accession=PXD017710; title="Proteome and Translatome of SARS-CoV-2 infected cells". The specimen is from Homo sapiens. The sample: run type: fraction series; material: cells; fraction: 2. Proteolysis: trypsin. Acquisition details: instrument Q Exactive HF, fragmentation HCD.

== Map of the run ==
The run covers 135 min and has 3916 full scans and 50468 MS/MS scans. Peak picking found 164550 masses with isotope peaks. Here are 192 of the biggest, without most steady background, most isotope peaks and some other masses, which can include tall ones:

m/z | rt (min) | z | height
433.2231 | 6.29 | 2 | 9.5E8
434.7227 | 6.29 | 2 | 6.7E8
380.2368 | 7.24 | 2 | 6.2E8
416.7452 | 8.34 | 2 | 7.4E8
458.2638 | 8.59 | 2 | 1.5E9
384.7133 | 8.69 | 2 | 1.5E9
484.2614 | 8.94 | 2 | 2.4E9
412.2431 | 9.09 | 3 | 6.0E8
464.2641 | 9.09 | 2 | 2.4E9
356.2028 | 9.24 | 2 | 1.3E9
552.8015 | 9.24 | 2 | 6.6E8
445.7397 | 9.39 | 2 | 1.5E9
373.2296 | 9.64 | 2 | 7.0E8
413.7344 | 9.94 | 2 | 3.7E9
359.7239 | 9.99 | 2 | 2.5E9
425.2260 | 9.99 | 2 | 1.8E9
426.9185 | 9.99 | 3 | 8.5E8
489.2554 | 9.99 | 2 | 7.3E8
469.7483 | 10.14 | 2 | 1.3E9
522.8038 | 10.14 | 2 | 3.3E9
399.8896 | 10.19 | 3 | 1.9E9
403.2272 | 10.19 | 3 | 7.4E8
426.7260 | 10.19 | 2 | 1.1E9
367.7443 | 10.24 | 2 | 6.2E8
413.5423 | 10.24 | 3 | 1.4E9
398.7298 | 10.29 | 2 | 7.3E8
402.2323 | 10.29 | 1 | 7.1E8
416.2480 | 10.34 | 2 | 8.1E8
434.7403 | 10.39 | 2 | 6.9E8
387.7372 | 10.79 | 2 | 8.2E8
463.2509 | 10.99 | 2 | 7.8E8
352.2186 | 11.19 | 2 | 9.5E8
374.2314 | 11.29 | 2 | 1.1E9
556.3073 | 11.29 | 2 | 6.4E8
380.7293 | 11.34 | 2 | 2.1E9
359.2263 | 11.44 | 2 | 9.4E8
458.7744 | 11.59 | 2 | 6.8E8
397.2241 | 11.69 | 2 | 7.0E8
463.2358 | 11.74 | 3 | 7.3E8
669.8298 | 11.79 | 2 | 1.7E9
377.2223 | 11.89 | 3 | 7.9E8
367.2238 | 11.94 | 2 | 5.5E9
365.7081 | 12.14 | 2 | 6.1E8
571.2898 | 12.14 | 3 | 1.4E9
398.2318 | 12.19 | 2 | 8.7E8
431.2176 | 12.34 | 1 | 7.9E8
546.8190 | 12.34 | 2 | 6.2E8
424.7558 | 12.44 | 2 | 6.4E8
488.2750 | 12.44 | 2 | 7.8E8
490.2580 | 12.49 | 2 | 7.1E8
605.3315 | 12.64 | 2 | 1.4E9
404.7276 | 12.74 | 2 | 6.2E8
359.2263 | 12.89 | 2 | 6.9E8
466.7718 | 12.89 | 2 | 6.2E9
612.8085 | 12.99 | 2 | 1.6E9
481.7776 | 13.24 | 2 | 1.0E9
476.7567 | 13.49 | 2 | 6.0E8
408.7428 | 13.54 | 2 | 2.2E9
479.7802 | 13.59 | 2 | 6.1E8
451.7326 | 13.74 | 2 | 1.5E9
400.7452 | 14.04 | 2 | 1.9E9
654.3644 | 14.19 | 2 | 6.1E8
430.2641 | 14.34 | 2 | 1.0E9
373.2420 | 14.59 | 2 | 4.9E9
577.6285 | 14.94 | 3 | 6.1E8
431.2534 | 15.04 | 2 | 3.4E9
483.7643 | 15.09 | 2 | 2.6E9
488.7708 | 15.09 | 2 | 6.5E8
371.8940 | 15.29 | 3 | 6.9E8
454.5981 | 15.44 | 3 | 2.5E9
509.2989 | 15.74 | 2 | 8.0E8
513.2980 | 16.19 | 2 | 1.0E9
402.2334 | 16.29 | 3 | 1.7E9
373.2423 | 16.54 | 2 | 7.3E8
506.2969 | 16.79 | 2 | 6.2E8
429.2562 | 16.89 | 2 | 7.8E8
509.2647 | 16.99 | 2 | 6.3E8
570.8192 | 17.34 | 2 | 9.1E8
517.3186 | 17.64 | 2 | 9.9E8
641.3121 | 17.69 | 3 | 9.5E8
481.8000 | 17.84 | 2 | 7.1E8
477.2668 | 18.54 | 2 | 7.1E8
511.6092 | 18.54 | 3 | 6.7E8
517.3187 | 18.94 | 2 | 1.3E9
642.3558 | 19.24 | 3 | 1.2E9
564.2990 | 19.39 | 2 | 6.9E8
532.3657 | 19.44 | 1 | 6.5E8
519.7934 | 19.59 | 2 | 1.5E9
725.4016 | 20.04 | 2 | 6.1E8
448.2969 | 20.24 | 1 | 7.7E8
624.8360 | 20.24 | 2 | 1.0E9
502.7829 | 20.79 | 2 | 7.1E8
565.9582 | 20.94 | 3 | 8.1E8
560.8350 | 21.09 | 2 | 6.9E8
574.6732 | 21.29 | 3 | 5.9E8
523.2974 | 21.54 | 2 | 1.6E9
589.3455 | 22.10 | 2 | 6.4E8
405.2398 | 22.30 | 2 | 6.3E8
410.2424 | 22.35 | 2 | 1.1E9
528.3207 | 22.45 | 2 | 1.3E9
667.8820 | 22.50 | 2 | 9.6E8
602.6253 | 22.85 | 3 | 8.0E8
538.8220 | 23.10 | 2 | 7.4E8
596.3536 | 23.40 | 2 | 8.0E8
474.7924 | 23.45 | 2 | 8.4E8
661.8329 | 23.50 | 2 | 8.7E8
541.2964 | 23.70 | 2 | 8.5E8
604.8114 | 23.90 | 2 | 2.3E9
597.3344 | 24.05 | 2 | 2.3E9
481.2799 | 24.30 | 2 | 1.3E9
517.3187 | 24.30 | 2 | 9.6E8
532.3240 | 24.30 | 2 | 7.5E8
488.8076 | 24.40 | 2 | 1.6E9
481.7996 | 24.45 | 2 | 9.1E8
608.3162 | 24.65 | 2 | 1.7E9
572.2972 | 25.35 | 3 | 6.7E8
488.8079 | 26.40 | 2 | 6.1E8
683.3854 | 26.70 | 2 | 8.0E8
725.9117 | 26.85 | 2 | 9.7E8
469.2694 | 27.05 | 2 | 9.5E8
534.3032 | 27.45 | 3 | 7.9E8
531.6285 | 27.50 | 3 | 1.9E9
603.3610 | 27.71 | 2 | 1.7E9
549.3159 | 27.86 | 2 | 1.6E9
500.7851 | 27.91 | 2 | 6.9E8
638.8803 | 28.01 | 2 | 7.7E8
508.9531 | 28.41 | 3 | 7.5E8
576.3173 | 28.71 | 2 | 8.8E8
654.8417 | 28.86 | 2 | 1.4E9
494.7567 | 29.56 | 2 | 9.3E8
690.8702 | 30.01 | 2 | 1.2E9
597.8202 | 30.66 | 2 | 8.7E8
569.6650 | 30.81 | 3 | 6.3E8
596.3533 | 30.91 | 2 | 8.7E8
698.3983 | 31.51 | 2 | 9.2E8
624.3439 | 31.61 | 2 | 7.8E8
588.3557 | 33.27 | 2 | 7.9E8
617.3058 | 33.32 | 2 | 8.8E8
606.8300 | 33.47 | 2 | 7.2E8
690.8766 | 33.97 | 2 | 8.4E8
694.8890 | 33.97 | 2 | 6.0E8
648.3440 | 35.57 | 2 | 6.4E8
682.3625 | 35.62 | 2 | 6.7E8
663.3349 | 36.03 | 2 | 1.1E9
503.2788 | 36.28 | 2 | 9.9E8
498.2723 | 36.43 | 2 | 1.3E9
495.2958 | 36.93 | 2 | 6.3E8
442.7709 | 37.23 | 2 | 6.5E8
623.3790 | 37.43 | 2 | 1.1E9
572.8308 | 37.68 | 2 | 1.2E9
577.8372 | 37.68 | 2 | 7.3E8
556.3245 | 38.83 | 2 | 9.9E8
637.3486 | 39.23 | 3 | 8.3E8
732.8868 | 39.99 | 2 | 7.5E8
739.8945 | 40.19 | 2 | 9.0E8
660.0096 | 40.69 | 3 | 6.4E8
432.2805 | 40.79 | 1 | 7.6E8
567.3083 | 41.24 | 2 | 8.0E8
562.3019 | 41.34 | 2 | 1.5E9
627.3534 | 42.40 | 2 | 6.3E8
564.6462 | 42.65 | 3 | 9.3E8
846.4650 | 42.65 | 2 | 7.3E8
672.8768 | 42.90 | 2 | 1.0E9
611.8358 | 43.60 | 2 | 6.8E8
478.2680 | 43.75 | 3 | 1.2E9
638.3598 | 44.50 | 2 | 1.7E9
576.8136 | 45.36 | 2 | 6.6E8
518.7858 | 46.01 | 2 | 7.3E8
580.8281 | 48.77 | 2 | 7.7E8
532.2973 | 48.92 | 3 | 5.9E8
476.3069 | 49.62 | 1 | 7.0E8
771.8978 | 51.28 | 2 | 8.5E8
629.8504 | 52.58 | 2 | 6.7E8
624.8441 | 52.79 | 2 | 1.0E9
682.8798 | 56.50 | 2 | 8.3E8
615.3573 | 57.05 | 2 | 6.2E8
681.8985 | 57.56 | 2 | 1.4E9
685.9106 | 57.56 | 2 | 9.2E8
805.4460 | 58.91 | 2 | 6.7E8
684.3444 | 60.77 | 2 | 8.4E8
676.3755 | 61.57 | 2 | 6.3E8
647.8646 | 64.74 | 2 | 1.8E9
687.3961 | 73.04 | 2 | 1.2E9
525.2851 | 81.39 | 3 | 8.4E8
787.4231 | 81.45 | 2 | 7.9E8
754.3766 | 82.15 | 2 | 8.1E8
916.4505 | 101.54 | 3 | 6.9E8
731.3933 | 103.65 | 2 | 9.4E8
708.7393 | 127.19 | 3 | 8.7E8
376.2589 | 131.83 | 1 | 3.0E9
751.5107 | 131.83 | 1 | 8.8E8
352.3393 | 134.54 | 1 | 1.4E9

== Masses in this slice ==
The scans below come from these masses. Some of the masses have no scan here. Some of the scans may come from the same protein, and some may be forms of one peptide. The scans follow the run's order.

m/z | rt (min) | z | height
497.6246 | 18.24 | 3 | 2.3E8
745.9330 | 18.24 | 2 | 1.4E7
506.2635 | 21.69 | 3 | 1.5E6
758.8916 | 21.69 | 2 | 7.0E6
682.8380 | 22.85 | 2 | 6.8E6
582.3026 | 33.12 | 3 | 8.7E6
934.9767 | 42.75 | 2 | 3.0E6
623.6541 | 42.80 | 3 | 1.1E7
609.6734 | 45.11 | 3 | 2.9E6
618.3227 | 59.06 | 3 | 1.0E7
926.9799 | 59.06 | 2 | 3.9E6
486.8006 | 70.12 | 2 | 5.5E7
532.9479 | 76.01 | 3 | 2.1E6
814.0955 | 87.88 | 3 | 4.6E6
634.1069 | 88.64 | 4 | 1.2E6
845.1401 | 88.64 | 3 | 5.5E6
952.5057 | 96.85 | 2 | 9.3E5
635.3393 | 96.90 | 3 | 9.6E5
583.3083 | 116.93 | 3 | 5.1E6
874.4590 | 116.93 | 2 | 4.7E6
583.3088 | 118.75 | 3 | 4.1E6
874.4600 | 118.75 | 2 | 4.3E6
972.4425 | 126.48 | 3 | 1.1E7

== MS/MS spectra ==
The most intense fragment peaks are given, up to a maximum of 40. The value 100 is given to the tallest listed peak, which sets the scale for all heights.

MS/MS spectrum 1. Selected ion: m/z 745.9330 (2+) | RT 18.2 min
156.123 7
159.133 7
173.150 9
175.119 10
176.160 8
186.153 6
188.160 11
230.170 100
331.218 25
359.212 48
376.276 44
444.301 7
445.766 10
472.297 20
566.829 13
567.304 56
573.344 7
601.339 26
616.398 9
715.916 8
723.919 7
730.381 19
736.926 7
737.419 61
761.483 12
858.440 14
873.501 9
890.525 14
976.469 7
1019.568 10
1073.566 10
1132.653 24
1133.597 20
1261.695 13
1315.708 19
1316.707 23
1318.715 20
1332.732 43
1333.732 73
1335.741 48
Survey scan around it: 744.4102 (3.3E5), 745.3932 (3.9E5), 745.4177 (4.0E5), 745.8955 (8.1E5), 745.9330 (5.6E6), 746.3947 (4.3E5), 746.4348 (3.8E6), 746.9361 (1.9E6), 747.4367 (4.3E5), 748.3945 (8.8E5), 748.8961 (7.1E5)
Best hit: (tmt)-ELEEQTRK(tmt)
Confidence: very high
From: Radixin (RDX, P35241)
Ion assignments:
230.170  cleaved tag
331.218  a1
359.212  b1
376.276  y1
444.301  a2
445.766  y5++
472.297  b2
566.829  y7++
573.344  a3
601.339  b3
616.398  y3-NH3
730.381  b4
736.926  p-H2O++
737.419  p-NH3++
761.483  y4
858.440  b5
873.501  y5-NH3
890.525  y5
1019.568  y6
1132.653  y7

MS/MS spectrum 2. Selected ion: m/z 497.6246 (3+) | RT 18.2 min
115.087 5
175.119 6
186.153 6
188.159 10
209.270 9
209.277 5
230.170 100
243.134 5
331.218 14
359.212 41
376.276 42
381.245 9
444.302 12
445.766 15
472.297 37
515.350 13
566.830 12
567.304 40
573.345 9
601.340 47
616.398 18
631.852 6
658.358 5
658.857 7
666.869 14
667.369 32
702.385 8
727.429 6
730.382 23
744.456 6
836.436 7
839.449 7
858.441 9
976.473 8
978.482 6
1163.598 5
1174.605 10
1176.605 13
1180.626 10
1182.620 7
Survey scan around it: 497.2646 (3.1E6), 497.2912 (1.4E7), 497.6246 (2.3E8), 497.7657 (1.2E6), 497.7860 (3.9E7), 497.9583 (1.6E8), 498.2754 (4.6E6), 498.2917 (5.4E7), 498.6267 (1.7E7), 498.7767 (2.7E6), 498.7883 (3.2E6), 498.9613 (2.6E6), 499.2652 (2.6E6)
Same neutral mass as scan 1, at another charge and at about the same time. Recurring here: scan 1's b1, b2, b3, b4, b5, y1, y5++ and y7++.
Best hit: (tmt)-ELEEQTRK(tmt)
Confidence: very high
From: Radixin (RDX, P35241)
Ion assignments:
230.170  cleaved tag
243.134  int(LE)
331.218  a1
359.212  b1
376.276  y1
381.245  y4++
444.302  a2
445.766  y5++
472.297  b2
515.350  y2-NH3
566.830  y7++
573.345  a3
601.340  b3
616.398  y3-NH3
702.385  a4
730.382  b4
744.456  y4-NH3
858.441  b5

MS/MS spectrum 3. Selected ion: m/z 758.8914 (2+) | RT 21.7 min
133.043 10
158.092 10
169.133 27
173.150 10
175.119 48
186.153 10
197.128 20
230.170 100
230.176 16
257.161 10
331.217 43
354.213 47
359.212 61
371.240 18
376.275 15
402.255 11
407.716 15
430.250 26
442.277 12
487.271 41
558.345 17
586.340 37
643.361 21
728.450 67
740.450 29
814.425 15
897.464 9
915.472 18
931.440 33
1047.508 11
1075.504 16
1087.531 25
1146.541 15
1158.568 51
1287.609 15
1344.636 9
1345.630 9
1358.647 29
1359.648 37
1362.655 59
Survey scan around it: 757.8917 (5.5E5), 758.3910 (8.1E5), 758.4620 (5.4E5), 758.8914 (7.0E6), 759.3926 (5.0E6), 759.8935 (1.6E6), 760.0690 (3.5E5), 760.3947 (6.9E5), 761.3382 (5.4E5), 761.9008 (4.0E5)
Best hit: (tmt)-EAGVGNGTC(cam)APVR
Confidence: very high
From: m7GpppX diphosphatase (DCPS, Q96C86)
Ion assignments:
133.043  immonium C(cam)
158.092  y1-NH3
169.133  int(PV-CO)
175.119  y1
197.128  int(PV)
230.170  cleaved tag
257.161  y2-NH3
331.217  a1
354.213  y3-NH3
359.212  b1
371.240  y3
402.255  a2
430.250  b2
442.277  y4
487.271  b3
558.345  a4
586.340  b4
643.361  b5
814.425  b7
897.464  b8-H2O
915.472  b8
931.440  y9
1047.508  a9
1075.504  b9
1087.531  y11
1146.541  b10
1158.568  y12

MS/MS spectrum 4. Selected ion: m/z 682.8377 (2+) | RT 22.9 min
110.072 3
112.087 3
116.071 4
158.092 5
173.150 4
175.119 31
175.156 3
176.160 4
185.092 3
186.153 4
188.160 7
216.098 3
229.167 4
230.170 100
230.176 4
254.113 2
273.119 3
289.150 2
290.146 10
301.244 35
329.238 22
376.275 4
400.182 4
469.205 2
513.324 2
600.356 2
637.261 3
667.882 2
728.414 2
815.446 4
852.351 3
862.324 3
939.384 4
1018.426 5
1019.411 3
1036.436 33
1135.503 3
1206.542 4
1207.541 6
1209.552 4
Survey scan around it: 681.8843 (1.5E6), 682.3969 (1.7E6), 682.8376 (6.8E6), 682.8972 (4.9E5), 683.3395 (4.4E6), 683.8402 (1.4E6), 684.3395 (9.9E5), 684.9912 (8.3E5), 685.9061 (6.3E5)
Best hit: (tmt)-VPSSQSMEDR
Confidence: very high
From: Tight junction protein ZO-3 (TJP3, O95049)
Ion assignments:
112.087  immonium R-NH3
158.092  y1-NH3
175.119  y1
185.092  int(PS)
216.098  int(SQ)
230.170  cleaved tag
273.119  y2-NH3
290.146  y2
301.244  a1
329.238  b1
400.182  int(PSSQ)
513.324  b3
600.356  b4
637.261  y5
728.414  b5
815.446  b6
852.351  y7
939.384  y8
1018.426  y9-H2O
1019.411  y9-NH3
1036.436  y9

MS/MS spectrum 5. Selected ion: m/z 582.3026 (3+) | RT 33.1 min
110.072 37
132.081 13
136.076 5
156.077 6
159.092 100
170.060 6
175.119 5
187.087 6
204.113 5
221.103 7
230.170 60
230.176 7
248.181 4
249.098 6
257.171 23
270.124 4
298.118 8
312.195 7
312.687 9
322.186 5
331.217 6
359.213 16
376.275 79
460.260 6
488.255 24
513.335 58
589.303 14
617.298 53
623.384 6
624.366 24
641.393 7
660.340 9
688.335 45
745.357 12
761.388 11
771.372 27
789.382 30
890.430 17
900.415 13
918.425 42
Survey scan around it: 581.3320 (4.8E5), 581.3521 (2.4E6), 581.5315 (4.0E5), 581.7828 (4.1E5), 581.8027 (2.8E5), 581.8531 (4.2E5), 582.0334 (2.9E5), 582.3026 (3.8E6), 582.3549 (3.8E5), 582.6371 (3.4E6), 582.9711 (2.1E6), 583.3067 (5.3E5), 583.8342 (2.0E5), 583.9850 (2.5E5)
Best hit: (tmt)-EEEATEWQHK(tmt)
Confidence: very high
From: Radixin (RDX, P35241)
Ion assignments:
110.072  immonium H
159.092  immonium W
230.170  cleaved tag
257.171  y2++
312.687  y3-NH3++
331.217  a1
359.213  b1
376.275  y1
460.260  a2
488.255  b2
513.335  y2
589.303  a3
617.298  b3
623.384  y3-H2O
624.366  y3-NH3
641.393  y3
660.340  a4
688.335  b4
761.388  a5
771.372  b5-H2O
789.382  b5
890.430  a6
900.415  b6-H2O
918.425  b6

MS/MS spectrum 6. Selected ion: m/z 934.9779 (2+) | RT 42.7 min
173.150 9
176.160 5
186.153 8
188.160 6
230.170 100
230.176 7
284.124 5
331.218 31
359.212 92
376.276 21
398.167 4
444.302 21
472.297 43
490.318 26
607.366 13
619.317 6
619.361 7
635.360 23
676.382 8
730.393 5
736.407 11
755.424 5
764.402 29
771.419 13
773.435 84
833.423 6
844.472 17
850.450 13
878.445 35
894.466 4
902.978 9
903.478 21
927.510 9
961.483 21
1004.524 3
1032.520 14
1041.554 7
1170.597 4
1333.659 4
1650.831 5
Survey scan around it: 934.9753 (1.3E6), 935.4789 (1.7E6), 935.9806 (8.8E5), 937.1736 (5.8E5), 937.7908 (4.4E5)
Best hit: (tmt)-EIYENM(ox)APGENK(tmt)
Confidence: very high
From: 26S proteasome non-ATPase regulatory subunit 2 (PSMD2, Q13200)
Ion assignments:
230.170  cleaved tag
284.124  int(PGE)
331.218  a1
359.212  b1
376.276  y1
398.167  int(PGEN)
444.302  a2
472.297  b2
490.318  y2
607.366  a3
619.361  y3
635.360  b3
676.382  y4
736.407  a4
755.424  y5-H2O
764.402  b4
773.435  y5
844.472  y6
850.450  a5
878.445  b5
902.978  p-CH4SO++
927.510  y7-CH4SO
961.483  b6-CH4SO
1032.520  b7-CH4SO
1041.554  y8-CH4SO
1170.597  y9-CH4SO
1333.659  y10-CH4SO

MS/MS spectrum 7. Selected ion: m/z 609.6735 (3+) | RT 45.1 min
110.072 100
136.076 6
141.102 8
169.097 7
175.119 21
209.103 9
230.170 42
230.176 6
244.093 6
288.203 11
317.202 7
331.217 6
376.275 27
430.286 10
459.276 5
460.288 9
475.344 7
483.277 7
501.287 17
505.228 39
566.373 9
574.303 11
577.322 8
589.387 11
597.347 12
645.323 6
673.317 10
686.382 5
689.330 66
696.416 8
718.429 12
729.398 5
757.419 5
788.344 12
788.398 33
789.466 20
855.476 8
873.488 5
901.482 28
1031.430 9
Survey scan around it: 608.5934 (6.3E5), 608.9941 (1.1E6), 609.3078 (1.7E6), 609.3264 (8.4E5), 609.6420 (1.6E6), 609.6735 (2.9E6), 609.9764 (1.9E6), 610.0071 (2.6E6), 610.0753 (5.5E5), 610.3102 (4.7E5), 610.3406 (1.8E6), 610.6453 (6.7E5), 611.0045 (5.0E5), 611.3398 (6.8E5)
Best hit: (tmt)-TQN(deam)DVLHAENVK(tmt)
Confidence: high
From: Radixin (RDX, P35241)
Ion assignments:
110.072  immonium H
209.103  int(HA)
230.170  cleaved tag
244.093  int(QN(deam))
331.217  b1
376.275  y1
459.276  b2
475.344  y2
574.303  b3
589.387  y3
689.330  b4
718.429  y4
788.398  b5
789.466  y5
873.488  a6
901.482  b6

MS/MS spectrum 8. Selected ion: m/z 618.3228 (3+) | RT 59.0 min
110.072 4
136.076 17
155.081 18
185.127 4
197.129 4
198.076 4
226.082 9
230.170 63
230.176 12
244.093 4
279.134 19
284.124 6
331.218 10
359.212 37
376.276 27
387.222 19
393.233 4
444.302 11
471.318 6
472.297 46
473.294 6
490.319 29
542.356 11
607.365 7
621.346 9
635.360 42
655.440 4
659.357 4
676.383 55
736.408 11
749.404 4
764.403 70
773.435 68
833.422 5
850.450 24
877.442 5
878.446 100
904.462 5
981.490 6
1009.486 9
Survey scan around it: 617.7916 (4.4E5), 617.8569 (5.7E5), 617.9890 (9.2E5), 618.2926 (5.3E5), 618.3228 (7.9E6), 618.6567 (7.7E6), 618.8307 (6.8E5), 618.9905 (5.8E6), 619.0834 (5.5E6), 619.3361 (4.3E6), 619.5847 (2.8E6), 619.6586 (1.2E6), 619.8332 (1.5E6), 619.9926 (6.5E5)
Relative to scan 6, the neutral mass is about 15.99 Da lighter. The peaks in common include that scan's b2, b3, b4, b5, y1, y2, y4 and y5.
Best hit: (tmt)-EIYENMAPGENK(tmt)
Confidence: very high
From: 26S proteasome non-ATPase regulatory subunit 2 (PSMD2, Q13200)
Ion assignments:
136.076  immonium Y
155.081  int(PG)
226.082  int(EN-H2O)
230.170  cleaved tag
244.093  int(EN)
284.124  int(PGE)
331.218  a1
359.212  b1
376.276  y1
387.222  y5++
444.302  a2
472.297  b2
473.294  y2-NH3
490.319  y2
607.365  a3
635.360  b3
659.357  y4-NH3
676.383  y4
736.408  a4
764.403  b4
773.435  y5
850.450  a5
878.446  b5
981.490  a6
1009.486  b6

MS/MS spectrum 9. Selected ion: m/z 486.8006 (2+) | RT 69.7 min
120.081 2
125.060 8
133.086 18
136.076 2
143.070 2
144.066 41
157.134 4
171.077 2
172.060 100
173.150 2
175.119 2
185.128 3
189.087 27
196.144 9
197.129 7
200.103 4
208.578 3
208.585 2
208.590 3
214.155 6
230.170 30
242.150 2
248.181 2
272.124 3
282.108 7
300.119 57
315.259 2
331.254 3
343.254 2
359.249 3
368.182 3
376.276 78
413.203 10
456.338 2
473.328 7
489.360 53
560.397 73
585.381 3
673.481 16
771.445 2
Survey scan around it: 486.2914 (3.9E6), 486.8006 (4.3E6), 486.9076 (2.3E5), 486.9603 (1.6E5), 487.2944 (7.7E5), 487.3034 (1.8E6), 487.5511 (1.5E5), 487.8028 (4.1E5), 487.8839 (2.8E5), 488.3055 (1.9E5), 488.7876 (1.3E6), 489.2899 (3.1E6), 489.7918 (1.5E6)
Best hit: (ac)-EGALALK(tmt)
Confidence: low
Other possibilities: (ac)-EGAALLK(tmt) [very low]
The peaks leave doubt about the order of one residue pair.
Ion assignments, taking the likeliest candidate:
144.066  a1
157.134  int(AL-CO)
172.060  b1
185.128  int(AL)
230.170  cleaved tag
242.150  int(GAL)
272.124  a3
282.108  b3-H2O
300.119  b3
359.249  y1-NH3
376.276  y1
413.203  b4
489.360  y2
560.397  y3
673.481  y4

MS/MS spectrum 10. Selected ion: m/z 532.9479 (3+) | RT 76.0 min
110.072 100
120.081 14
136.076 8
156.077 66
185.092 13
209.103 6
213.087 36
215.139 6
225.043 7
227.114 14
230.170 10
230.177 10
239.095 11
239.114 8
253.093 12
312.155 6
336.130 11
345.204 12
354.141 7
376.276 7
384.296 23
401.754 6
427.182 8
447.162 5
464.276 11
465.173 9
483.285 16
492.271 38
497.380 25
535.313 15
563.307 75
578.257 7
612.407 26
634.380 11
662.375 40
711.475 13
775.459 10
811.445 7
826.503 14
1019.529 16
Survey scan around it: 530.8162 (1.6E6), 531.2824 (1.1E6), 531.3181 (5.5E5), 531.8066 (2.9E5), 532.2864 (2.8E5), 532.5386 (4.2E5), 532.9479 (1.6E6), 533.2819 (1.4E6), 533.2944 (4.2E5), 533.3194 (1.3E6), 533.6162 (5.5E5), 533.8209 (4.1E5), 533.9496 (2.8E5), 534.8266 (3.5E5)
Best hit: (tmt)-DFAVLEDHTLAH
Confidence: very high
From: Coiled-coil domain-containing protein 50 (CCDC50, Q8IVM0)
Ion assignments:
110.072  immonium H
120.081  immonium F
156.077  y1
209.103  y2-H2O
215.139  int(TL)
227.114  y2
230.170  cleaved tag
239.114  int(HT)
253.093  int(DH)
336.130  int(DHT-H2O)
345.204  b1
354.141  int(DHT)
464.276  a2
492.271  b2
535.313  a3
563.307  b3
634.380  a4
662.375  b4
775.459  b5
1019.529  b7

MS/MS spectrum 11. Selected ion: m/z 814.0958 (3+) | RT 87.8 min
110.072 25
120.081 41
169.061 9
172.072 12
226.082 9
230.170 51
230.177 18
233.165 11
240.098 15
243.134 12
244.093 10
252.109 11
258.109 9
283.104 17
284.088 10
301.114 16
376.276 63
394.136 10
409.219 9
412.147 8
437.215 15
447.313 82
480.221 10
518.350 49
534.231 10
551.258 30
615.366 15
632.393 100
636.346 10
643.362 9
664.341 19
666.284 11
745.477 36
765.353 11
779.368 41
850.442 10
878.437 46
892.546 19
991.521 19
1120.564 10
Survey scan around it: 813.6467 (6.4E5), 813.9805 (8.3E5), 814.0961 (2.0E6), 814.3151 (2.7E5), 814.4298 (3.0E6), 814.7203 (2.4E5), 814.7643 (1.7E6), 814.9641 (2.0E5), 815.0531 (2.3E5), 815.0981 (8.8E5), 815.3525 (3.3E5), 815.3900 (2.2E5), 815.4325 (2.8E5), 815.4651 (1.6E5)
Best hit: unassigned

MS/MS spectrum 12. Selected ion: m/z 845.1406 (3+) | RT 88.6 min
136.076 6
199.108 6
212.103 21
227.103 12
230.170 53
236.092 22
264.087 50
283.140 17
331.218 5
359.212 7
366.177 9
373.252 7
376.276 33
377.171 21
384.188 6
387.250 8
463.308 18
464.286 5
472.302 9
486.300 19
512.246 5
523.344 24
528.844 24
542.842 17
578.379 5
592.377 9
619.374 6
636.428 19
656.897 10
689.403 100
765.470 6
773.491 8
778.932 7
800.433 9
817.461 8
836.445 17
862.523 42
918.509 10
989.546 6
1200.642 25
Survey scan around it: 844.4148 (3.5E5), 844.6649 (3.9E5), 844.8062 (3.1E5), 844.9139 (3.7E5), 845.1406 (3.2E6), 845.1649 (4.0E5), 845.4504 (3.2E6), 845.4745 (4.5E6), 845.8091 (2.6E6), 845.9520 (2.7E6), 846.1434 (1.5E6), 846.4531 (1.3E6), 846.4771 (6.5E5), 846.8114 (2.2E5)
Best hit: (tmt)-EGK(tmt)PTIVEEDDPELFK(tmt)
Confidence: very high
From: DnaJ homolog subfamily C member 8 (DNAJC8, O75937)
Ion assignments:
230.170  cleaved tag
331.218  a1
359.212  b1
376.276  y1
387.250  b3++
486.300  b5++
523.344  y2
542.842  b6++
592.377  b7++
636.428  y3
656.897  b8++
765.470  y4
773.491  b3
778.932  b10++
836.445  b11++
862.523  y5

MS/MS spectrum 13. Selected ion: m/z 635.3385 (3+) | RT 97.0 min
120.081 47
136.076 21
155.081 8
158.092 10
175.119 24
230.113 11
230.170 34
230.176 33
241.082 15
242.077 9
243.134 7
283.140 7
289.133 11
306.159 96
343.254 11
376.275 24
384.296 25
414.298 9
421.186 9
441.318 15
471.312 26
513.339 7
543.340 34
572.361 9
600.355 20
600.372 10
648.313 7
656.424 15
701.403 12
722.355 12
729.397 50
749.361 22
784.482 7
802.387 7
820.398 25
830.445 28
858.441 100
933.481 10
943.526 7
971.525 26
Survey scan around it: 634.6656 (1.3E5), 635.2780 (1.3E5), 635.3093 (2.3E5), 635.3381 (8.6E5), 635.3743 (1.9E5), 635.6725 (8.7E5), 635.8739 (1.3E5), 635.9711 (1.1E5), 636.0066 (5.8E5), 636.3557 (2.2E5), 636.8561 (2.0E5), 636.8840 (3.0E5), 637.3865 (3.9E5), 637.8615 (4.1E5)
Best hit: (tmt)-LQEEELLATQVDMR
Confidence: very high
From: Coiled-coil domain-containing protein 50 (CCDC50, Q8IVM0)
Ion assignments:
158.092  y1-NH3
175.119  y1
230.113  int(TQ)
230.170  cleaved tag
243.134  int(EL)
289.133  y2-NH3
306.159  y2
343.254  b1
421.186  y3
471.312  b2
572.361  a3
600.355  b3
648.313  y5
701.403  a4
729.397  b4
749.361  y6
802.387  y7-H2O
820.398  y7
830.445  a5
858.441  b5
933.481  y8
943.526  a6
971.525  b6

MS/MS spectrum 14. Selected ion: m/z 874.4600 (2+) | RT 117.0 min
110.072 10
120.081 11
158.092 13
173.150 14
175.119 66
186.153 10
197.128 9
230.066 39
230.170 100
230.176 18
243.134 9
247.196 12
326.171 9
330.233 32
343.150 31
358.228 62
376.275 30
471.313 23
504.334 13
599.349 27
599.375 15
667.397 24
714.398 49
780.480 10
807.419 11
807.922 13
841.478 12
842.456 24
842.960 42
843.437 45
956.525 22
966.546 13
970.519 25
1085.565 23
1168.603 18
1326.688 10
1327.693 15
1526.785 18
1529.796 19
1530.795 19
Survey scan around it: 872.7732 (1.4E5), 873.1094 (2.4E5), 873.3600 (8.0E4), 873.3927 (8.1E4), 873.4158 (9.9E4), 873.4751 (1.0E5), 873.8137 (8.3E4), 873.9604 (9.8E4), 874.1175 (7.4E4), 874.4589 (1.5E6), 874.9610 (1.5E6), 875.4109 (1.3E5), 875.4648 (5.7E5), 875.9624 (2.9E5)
Best hit: (tmt)-QLQDELEM(ox)LVER
Confidence: very high
From: 26S proteasome non-ATPase regulatory subunit 2 (PSMD2, Q13200)
Ion assignments:
158.092  y1-NH3
175.119  y1
230.170  cleaved tag
330.233  a1
358.228  b1
471.313  b2
599.349  y5-CH4SO
599.375  b3
714.398  b4
841.478  y7-CH4SO
842.456  p-CH4SO++
842.960  p-CH4SO++ isotope
843.437  b5
956.525  b6
970.519  y8-CH4SO
1085.565  b7
1168.603  b8-CH4SO
1326.688  y11-CH4SO
1327.693  y11-CH4SO isotope

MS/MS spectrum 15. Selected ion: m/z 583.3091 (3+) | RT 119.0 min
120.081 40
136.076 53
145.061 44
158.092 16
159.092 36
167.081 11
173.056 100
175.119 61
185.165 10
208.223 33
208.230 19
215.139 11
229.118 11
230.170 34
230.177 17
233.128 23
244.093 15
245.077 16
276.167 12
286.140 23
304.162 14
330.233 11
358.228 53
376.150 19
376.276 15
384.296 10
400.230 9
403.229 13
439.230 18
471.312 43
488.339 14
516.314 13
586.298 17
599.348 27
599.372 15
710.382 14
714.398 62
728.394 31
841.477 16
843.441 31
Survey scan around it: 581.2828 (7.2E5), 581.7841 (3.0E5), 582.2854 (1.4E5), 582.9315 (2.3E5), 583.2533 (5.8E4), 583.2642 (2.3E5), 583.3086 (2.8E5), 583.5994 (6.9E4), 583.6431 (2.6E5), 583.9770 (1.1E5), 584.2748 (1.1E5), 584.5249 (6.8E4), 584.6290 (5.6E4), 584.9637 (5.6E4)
Same neutral mass as scan 14, at another charge, but 2 min later. Shared peaks include scan 14's b1, b2, b3, b4, b5 and y1.
Best hit: (tmt)-QLQDELEM(ox)LVER
Confidence: very high
From: 26S proteasome non-ATPase regulatory subunit 2 (PSMD2, Q13200)
Ion assignments:
158.092  y1-NH3
175.119  y1
230.170  cleaved tag
304.162  y2
330.233  a1
358.228  b1
403.229  y3
471.312  b2
516.314  y4
599.348  y5-CH4SO
599.372  b3
714.398  b4
728.394  y6-CH4SO
841.477  y7-CH4SO
843.441  b5

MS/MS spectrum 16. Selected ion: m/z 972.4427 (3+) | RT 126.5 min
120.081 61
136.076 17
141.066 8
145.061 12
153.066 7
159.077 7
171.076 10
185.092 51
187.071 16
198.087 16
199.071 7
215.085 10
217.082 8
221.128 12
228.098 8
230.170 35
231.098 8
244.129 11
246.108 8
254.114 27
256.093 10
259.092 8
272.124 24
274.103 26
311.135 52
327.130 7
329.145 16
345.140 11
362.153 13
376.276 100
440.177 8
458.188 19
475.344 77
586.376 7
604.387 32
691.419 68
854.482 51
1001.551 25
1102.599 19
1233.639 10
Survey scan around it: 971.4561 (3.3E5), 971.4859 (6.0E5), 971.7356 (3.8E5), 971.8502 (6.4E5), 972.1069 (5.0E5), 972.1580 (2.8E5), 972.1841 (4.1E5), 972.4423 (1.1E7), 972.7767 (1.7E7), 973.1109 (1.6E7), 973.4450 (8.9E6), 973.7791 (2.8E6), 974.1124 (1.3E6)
Best hit: (ac)-AASGESGTSGGGGSTEEAFMTFYSEVK(tmt)
Confidence: high
From: DnaJ homolog subfamily C member 8 (DNAJC8, O75937)
Ion assignments:
120.081  immonium F
136.076  immonium Y
141.066  int(AS-H2O)
145.061  int(SG)
159.077  int(AS)
185.092  b2
187.071  int(GE)
199.071  int(ES-H2O)
217.082  int(ES)
228.098  int(SGT-H2O)
230.170  cleaved tag
231.098  int(TE)
244.129  a3
246.108  int(SGT)
254.114  b3-H2O
256.093  int(SGE-H2O)
259.092  int(EE)
272.124  b3
274.103  int(SGE)
311.135  b4-H2O
329.145  b4
345.140  int(ASGE)
376.276  y1
440.177  b5-H2O
458.188  b5
475.344  y2
586.376  y3-H2O
604.387  y3
691.419  y4
854.482  y5
1001.551  y6
1102.599  y7
1233.639  y8

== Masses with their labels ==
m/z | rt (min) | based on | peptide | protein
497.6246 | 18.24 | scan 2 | (tmt)-ELEEQTRK(tmt) | RDX
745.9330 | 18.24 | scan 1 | (tmt)-ELEEQTRK(tmt) | RDX
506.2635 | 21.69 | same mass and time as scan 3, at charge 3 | (tmt)-EAGVGNGTC(cam)APVR | DCPS
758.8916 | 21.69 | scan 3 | (tmt)-EAGVGNGTC(cam)APVR | DCPS
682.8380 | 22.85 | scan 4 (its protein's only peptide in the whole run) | (tmt)-VPSSQSMEDR | TJP3 (rests on one peptide)
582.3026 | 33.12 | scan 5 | (tmt)-EEEATEWQHK(tmt) | RDX
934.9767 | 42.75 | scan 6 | (tmt)-EIYENM(ox)APGENK(tmt) | PSMD2
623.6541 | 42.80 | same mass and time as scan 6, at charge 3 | (tmt)-EIYENM(ox)APGENK(tmt) | PSMD2
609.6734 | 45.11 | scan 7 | (tmt)-TQN(deam)DVLHAENVK(tmt) | RDX
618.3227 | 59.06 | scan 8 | (tmt)-EIYENMAPGENK(tmt) | PSMD2
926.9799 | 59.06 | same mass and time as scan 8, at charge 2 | (tmt)-EIYENMAPGENK(tmt) | PSMD2
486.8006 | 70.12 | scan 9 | (ac)-EGALALK(tmt) (only a guess) | -
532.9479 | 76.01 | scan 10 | (tmt)-DFAVLEDHTLAH | CCDC50
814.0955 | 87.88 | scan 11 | unknown | -
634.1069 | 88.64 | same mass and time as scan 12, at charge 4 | (tmt)-EGK(tmt)PTIVEEDDPELFK(tmt) | DNAJC8
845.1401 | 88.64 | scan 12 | (tmt)-EGK(tmt)PTIVEEDDPELFK(tmt) | DNAJC8
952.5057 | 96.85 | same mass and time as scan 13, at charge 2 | (tmt)-LQEEELLATQVDMR | CCDC50
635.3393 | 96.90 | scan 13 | (tmt)-LQEEELLATQVDMR | CCDC50
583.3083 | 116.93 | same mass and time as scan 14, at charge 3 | (tmt)-QLQDELEM(ox)LVER | PSMD2
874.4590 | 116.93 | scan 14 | (tmt)-QLQDELEM(ox)LVER | PSMD2
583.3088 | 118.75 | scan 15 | (tmt)-QLQDELEM(ox)LVER | PSMD2
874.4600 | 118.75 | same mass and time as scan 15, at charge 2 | (tmt)-QLQDELEM(ox)LVER | PSMD2
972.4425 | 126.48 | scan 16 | (ac)-AASGESGTSGGGGSTEEAFMTFYSEVK(tmt) | DNAJC8

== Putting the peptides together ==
- Scans 1, 2, 5 and 7: 3 peptides of Radixin (RDX, P35241). These scans cover residues 364-371, 439-448 and 545-556 of its 583 residues.
- Scans 6, 8, 14 and 15: 2 peptides of 26S proteasome non-ATPase regulatory subunit 2 (PSMD2, Q13200). These scans cover residues 51-62 and 108-119 of its 908 residues.
- Scans 10 and 13: 2 peptides of Coiled-coil domain-containing protein 50 (CCDC50, Q8IVM0). These scans cover residues 20-31 and 182-195 of its 306 residues.
- Scans 12 and 16: 2 peptides of DnaJ homolog subfamily C member 8 (DNAJC8, O75937). These scans cover residues 2-28 and 144-159 of its 253 residues.